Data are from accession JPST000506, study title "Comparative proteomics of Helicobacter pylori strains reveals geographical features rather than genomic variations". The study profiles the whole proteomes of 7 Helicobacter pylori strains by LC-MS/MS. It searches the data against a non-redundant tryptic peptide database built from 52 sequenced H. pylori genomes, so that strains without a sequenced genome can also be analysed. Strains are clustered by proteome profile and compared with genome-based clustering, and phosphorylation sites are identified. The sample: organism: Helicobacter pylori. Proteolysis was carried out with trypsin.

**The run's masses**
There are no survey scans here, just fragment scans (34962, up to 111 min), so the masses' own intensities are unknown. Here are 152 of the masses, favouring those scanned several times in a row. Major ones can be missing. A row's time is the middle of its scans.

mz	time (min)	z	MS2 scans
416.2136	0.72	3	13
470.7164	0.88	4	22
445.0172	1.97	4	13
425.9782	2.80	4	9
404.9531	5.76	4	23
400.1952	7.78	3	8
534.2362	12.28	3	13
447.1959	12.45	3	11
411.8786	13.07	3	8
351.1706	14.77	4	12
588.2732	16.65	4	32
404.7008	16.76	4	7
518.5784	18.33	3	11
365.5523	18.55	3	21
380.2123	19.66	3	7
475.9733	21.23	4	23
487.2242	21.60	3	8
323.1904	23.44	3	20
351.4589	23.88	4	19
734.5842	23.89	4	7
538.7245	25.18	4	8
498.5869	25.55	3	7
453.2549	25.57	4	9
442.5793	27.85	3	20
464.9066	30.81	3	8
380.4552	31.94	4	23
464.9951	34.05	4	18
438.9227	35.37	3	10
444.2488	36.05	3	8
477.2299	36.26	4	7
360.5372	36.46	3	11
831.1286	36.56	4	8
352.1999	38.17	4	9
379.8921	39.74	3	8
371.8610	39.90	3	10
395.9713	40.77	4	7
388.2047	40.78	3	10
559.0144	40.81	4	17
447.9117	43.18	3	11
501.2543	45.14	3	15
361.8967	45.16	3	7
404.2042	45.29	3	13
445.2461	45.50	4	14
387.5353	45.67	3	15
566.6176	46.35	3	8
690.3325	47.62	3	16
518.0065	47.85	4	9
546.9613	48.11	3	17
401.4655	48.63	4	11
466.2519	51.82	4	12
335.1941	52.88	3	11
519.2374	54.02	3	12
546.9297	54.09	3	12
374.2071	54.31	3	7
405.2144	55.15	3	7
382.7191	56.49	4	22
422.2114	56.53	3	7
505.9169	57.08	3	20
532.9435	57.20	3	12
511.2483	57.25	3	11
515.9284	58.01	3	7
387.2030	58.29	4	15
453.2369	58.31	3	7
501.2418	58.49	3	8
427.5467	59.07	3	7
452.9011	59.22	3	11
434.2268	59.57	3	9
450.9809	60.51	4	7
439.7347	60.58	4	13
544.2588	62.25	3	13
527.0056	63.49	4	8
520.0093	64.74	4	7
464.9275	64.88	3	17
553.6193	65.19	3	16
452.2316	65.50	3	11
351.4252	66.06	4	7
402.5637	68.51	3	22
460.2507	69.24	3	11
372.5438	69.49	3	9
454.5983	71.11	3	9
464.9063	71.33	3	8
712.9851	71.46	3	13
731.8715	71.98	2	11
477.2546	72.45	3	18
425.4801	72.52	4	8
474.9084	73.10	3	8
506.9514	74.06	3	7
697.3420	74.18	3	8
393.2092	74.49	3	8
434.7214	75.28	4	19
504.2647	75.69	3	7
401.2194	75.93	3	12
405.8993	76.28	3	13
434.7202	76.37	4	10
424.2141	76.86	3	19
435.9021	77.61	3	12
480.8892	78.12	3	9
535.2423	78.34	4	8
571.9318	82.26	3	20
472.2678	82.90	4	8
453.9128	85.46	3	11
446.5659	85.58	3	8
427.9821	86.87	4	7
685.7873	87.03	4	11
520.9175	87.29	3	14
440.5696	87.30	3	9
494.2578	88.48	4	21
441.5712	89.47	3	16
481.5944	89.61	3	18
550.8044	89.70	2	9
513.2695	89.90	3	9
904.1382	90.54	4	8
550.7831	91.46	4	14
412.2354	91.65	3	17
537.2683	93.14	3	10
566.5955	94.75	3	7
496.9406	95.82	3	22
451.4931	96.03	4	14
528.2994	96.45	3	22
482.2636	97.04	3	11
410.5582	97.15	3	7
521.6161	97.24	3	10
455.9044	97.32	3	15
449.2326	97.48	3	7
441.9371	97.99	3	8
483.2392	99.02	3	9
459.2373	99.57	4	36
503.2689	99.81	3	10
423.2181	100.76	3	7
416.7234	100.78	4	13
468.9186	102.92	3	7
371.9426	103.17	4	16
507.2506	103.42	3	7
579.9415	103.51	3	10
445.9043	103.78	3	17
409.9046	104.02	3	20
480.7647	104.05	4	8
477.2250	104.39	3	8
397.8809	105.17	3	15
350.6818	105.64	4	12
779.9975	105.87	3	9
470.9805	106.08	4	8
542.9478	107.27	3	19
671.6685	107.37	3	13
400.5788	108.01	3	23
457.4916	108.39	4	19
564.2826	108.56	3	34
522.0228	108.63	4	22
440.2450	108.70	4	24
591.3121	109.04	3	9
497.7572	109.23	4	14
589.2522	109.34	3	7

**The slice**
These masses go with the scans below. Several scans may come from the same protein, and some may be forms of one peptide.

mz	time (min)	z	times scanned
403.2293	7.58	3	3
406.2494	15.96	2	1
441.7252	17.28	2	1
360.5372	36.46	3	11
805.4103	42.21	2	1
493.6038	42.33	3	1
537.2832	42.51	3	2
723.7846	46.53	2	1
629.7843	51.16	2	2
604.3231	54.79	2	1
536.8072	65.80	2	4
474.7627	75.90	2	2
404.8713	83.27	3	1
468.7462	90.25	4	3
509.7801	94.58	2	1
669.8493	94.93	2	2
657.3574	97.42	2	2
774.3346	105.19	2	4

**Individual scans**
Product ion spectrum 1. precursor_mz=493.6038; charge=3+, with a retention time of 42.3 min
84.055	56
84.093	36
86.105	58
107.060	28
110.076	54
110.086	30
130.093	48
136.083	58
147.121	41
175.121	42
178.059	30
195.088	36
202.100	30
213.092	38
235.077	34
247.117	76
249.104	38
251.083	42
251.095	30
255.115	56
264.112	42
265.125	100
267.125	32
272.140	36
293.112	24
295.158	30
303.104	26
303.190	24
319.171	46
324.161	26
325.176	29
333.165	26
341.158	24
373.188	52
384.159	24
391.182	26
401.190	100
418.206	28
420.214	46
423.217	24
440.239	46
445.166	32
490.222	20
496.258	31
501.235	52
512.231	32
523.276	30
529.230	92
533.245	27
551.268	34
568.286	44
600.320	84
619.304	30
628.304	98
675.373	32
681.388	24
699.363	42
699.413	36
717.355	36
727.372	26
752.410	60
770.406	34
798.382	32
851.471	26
Leading candidate: DREQVVALQHQR - 99%
Assignments: 175.121 y1 | 265.125 b4^2+ | 272.140 b2 | 373.188 a3 | 384.159 b3-17 | 423.217 y3-17 | 440.239 y3 | 529.230 b4 | 551.268 y4-17 | 568.286 y4 | 628.304 b5 | 681.388 y5 | 727.372 b6 | 752.410 y6 | 851.471 y7

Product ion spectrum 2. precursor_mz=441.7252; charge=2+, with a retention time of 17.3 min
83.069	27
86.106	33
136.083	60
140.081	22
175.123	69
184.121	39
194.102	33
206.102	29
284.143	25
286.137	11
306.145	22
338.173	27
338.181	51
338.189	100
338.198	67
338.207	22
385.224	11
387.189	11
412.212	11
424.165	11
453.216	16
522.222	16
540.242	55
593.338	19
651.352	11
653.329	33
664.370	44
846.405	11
Leading candidate: QTLSDYR - 98%
Assignments: 338.181 y2 | 412.212 b4-18 | 453.216 y3 | 522.222 y4-18 | 540.242 y4 | 653.329 y5

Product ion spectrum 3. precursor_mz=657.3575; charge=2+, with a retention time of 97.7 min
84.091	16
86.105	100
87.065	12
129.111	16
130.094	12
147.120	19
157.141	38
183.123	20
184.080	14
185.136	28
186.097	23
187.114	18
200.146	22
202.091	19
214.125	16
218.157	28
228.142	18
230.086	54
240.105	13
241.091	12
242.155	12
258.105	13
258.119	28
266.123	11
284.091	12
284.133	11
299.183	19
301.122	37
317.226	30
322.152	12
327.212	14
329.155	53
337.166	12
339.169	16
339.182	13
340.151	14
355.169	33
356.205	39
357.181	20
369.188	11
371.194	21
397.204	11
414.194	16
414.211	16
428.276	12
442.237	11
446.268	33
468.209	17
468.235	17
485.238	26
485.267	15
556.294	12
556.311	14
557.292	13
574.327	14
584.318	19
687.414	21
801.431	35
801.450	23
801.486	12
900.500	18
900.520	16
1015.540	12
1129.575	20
Leading candidate: LANDVNLQEVAK - 90%
Assignments: 317.226 y3 | 414.194 b4 | 446.268 y4 | 556.294 y10-18^2+ | 556.311 y5-18 | 557.292 y5-17 | 574.327 y5 | 687.414 y6 | 801.450 y7 | 900.520 y8 | 1015.540 y9 | 1129.575 y10

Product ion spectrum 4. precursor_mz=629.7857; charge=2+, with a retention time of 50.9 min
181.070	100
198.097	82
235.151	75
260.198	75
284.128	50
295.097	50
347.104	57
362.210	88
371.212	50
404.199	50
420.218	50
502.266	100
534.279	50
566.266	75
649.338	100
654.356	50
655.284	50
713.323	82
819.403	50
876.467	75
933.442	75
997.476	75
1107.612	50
Leading candidate: NM(ox)GGGIFGM(ox)GSAK - 90%
Assignments: 362.210 y4 | 566.266 y6 | 713.323 y7 | 997.476 y11

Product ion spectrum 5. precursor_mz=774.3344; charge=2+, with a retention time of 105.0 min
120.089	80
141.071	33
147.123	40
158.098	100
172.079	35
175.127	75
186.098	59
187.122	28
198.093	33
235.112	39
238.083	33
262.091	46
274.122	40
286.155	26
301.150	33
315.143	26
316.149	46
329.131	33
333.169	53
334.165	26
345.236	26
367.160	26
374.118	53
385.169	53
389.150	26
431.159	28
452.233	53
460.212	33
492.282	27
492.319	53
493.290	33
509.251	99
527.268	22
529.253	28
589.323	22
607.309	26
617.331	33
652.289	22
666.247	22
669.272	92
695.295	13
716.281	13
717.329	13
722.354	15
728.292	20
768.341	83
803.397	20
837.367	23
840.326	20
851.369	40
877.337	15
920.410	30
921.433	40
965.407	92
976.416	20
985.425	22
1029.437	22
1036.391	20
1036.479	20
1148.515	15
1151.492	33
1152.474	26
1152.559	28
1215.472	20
Leading candidate: unknown

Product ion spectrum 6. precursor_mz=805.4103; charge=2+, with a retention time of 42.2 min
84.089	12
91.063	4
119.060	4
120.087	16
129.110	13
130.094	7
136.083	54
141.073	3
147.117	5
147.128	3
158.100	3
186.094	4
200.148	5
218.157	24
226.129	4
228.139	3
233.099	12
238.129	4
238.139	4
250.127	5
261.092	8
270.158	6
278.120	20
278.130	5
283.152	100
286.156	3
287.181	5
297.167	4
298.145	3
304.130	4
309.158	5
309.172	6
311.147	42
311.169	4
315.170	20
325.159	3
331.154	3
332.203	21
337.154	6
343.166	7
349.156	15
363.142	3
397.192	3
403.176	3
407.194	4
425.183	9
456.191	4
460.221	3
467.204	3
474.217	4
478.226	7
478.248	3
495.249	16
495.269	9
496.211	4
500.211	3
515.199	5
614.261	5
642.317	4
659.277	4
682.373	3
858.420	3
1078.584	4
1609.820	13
Leading candidate: MDREQVVALQHQR - 90%
Assignments: 286.156 y2-17 | 403.176 b3 | 515.199 b4-17 | 682.373 y11^2+ | 858.420 b7 | 1609.820 precursor

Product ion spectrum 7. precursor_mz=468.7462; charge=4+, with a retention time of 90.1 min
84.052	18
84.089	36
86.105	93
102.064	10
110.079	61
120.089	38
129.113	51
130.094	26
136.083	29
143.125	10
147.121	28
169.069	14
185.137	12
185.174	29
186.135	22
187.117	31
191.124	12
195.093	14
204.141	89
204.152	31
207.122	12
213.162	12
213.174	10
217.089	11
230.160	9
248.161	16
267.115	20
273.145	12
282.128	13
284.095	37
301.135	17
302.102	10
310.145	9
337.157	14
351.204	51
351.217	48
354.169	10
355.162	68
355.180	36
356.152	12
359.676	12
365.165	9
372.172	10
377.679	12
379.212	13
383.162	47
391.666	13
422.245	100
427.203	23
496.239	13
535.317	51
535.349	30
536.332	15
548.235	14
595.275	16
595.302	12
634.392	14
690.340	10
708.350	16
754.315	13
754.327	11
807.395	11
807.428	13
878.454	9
Leading candidate: IVAYHESGHAVISEMTK - 90%
Assignments: 213.162 b2 | 248.161 y2 | 595.275 y5 | 690.340 y6-18 | 708.350 y6 | 807.428 y7 | 878.454 y8

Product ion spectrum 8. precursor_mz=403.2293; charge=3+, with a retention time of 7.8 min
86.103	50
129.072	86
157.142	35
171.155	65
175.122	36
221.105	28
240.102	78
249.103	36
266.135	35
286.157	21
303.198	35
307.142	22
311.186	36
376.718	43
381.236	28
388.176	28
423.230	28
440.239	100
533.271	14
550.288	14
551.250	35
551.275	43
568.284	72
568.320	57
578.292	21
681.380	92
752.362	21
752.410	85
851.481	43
Against scan 1, the neutral mass is about 271.12 Da lighter. Recurring here: that scan's y1, y3, y4, y5, y6 and y7.
Leading candidate: EQVVALQHQR - 99%
Assignments: 175.122 y1 | 240.102 b2-18 | 376.718 y6^2+ | 440.239 y3 | 550.288 y4-18 | 551.275 y4-17 | 568.284 y4 | 681.380 y5 | 752.410 y6 | 851.481 y7

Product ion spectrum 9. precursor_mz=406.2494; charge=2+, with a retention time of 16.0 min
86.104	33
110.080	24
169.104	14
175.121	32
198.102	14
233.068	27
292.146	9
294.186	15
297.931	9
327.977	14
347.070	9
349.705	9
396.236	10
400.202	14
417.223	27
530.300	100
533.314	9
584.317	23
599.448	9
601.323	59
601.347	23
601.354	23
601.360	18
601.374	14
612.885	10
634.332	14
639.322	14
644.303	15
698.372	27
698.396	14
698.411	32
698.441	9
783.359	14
Leading candidate: IPAINQR - 99%
Assignments: 175.121 y1 | 349.705 y6^2+ | 400.202 y3-17 | 417.223 y3 | 530.300 y4 | 584.317 y5-17 | 601.347 y5 | 698.396 y6

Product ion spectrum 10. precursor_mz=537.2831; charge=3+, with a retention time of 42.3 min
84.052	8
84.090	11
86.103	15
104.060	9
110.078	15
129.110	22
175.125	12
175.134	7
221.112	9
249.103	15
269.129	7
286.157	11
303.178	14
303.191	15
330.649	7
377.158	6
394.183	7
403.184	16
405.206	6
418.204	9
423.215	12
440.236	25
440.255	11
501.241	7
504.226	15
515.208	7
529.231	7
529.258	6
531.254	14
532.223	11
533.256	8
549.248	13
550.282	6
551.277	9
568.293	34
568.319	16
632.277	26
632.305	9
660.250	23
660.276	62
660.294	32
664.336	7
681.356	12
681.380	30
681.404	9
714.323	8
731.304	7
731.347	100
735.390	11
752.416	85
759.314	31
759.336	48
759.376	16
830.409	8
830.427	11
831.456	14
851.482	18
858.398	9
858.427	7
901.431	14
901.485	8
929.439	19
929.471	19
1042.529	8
Compared with scan 1, this peptide measures about 131.04 Da heavier. Recurring here: scan 1's y3, y4, y5, y6 and y7. Shifted by that mass: scan 1's b2 to 403.184 (b3 here), b4 to 660.276 (b5 here), b5 to 759.336 (b6 here), b6 to 858.427 (b7 here).
Leading candidate: MDREQVVALQHQR - 99%
Assignments: 303.178 y2 | 394.183 QHQ internal | 403.184 b3 | 423.215 y3-17 | 440.236 y3 | 504.226 a4 | 532.223 b4 | 550.282 y4-18 | 551.277 y4-17 | 568.293 y4 | 660.276 b5 | 681.380 y5 | 731.347 a6 | 735.390 y6-17 | 752.416 y6 | 759.336 b6 | 851.482 y7 | 858.427 b7 | 929.439 b8 | 1042.529 b9

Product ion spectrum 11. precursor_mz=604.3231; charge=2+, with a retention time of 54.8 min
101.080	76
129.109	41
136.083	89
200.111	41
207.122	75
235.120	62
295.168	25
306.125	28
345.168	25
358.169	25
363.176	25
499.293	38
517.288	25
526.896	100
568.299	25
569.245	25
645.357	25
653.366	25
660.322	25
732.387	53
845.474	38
Leading candidate: YAQISQEIQK - 90%
Assignments: 499.293 y4-18 | 517.288 y4 | 645.357 y5 | 732.387 y6 | 845.474 y7

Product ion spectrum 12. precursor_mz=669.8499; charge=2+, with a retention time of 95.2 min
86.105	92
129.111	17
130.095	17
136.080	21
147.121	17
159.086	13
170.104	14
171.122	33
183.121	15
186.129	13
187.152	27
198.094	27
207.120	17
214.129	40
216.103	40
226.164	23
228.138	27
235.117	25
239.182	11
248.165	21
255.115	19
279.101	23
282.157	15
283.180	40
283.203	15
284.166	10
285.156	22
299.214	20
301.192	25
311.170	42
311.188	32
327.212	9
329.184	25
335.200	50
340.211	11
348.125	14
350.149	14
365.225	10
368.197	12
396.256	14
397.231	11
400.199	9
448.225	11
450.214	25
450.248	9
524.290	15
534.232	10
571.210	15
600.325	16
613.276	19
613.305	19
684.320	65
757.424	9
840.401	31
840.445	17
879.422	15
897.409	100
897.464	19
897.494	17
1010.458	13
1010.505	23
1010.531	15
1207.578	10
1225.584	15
Leading candidate: IGGTLGGVAYDSTK - 99%
Assignments: 228.138 b3 | 248.165 y2 | 285.156 GGVA internal | 311.170 b4-18 | 329.184 b4 | 450.214 y4 | 613.276 y5 | 613.305 y13^2+ | 684.320 y6 | 840.401 y8 | 879.422 y9-18 | 897.409 y9 | 1010.505 y10 | 1207.578 y13-18 | 1225.584 y13

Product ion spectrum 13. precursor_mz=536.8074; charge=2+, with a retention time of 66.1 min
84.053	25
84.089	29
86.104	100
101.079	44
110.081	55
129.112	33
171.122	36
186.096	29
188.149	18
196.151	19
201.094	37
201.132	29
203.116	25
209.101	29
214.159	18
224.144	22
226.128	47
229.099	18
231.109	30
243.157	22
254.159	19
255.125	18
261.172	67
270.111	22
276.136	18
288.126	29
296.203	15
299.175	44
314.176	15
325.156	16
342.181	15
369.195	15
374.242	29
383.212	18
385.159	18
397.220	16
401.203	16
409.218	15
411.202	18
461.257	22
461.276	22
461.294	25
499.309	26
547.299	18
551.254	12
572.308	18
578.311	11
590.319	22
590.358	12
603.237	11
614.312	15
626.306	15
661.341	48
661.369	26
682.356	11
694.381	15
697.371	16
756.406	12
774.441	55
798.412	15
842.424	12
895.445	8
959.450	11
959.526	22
Leading candidate: LGQIAESLNK - 99%
Assignments: 299.175 b3 | 374.242 y3 | 461.276 y4 | 572.308 y5-18 | 590.319 y5 | 682.356 b7-17 | 774.441 y7 | 959.526 y9

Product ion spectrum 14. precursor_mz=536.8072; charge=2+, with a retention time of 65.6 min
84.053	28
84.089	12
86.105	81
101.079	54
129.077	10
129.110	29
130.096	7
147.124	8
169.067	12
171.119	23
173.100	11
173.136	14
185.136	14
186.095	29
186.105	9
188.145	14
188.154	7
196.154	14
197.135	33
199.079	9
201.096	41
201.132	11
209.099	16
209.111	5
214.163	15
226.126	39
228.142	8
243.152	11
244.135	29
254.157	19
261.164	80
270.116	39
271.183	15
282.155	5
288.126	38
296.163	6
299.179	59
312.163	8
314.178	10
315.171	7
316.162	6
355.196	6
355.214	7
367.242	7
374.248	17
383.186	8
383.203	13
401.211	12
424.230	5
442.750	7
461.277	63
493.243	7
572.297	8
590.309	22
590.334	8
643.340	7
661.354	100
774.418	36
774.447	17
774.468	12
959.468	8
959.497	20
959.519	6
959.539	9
The same precursor as scan 13. Shared peaks include scan 13's y4, y5, y7 and y9.
Leading candidate: LGQIAESLNK - 99%
Assignments: 442.750 y8-18^2+ | 461.277 y4 | 572.297 y5-18 | 590.309 y5 | 643.340 y6-18 | 661.354 y6 | 774.447 y7 | 959.519 y9

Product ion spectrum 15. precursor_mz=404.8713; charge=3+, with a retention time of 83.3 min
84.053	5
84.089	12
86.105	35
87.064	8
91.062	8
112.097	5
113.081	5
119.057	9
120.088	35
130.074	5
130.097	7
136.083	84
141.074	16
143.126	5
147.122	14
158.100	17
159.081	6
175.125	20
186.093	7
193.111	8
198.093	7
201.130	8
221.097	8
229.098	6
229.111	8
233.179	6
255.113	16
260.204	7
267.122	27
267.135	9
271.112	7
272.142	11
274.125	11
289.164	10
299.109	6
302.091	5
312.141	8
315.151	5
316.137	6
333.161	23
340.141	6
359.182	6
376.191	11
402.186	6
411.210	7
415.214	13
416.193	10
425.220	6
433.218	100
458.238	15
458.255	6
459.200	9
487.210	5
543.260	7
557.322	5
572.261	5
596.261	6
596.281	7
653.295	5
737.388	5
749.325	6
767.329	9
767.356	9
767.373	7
Leading candidate: NAFLGGGYGSNR - 99%
Assignments: 272.142 y2-17 | 289.164 y2 | 315.151 b3-18 | 316.137 b3-17 | 333.161 b3 | 376.191 y3 | 415.214 y4-18 | 416.193 y4-17 | 433.218 y4 | 543.260 b6-17 | 596.281 y5 | 653.295 y6 | 749.325 y8-18 | 767.356 y8

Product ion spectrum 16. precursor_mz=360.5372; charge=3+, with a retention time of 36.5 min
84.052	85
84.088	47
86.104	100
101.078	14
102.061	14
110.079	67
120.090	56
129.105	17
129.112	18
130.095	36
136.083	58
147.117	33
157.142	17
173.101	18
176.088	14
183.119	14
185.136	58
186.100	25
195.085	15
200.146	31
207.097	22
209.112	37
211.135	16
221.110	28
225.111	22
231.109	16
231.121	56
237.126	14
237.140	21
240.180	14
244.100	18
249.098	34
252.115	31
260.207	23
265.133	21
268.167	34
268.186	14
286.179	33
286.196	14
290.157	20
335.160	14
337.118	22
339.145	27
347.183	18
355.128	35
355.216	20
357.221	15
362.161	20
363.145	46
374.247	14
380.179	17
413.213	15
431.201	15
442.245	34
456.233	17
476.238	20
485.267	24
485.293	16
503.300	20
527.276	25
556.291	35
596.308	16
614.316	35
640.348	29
Leading candidate: IATYQENLK - 75%; alternatively anything else - 25%
Assignments: 268.167 b3-18 | 286.179 b3 | 374.247 y3 | 485.267 y4-18 | 614.316 y5-17

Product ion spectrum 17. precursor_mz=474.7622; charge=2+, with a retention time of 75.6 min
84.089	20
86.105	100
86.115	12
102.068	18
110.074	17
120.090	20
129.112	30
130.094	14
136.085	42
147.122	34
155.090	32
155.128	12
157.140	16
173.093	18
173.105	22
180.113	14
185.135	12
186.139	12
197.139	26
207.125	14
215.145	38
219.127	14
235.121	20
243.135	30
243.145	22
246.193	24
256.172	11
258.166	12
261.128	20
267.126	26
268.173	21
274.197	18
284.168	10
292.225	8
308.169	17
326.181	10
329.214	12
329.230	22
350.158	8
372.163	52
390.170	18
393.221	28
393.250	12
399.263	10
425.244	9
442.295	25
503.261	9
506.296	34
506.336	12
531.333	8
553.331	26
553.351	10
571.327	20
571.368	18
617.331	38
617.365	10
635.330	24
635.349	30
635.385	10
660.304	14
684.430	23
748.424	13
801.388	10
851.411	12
Leading candidate: EAIEIM(ox)VK - 90%
Assignments: 173.093 a2 | 393.221 y3 | 506.296 y4 | 617.331 y5-18 | 635.349 y5 | 684.430 y6-64 | 748.424 y6

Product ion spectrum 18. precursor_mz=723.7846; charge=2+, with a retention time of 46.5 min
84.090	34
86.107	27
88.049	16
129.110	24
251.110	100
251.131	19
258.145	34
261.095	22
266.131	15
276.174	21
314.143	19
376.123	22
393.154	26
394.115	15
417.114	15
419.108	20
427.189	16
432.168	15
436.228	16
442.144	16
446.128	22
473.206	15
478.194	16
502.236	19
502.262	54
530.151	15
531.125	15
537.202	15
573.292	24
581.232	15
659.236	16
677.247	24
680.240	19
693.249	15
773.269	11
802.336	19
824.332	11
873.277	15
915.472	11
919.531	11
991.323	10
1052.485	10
Leading candidate: no confident match

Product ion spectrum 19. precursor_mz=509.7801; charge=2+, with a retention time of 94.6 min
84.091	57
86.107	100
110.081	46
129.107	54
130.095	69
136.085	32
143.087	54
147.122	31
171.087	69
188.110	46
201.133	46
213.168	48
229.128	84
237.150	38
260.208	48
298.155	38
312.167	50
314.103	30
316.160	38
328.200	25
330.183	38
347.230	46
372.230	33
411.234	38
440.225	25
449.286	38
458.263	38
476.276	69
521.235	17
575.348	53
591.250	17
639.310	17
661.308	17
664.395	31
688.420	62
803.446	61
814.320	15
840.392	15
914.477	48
Leading candidate: NTDLVESLK - 99%
Assignments: 314.103 b3-17 | 347.230 y3 | 458.263 y4-18 | 476.276 y4 | 575.348 y5 | 688.420 y6 | 803.446 y7

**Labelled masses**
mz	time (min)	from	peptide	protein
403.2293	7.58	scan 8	EQVVALQHQR	frxA
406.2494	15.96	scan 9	IPAINQR	Outer membrane protein (A0AAE5NYF9)
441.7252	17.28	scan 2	QTLSDYR	ftsH
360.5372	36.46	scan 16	IATYQENLK (uncertain)	Outer membrane protein (A0AAE5NYF9), if the peptide is right
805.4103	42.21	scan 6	MDREQVVALQHQR	frxA
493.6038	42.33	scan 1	DREQVVALQHQR	frxA
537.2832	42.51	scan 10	MDREQVVALQHQR	frxA
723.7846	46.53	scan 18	unassigned	-
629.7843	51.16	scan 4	NM(ox)GGGIFGM(ox)GSAK	ftsH
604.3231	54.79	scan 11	YAQISQEIQK	PDZ domain-containing protein (A0A4Y4X6H2)
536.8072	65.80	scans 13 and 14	LGQIAESLNK	a variant or close relative of Outer membrane protein (A0AAE5NYF9)
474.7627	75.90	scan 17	EAIEIM(ox)VK	ftsH
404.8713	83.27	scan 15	NAFLGGGYGSNR	a variant or close relative of ftsH
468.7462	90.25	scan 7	IVAYHESGHAVISEMTK	ftsH
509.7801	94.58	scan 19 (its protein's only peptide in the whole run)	NTDLVESLK	cag11 (rests on one peptide)
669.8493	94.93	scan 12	IGGTLGGVAYDSTK	Outer membrane beta-barrel protein HofB (A0AAX0RIZ1)
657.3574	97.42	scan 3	LANDVNLQEVAK	ftsH
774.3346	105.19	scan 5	unassigned	-

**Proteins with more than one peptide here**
- Scans 1, 6, 8 and 10: 3 peptides of NADPH flavin oxidoreductase (frxA, V5SID4). These scans cover residues 1-13 of its 218 residues.
- Scans 2, 3, 4, 7, 15 and 17: 6 peptides of ATP-dependent zinc metalloprotease FtsH (ftsH, P71408) or of its close relatives.
- Scans 9, 13 and 14: 2 peptides of Outer membrane protein (BB406_03575, A0AAE5NYF9) or of its close relatives. Scan 16 may belong here too.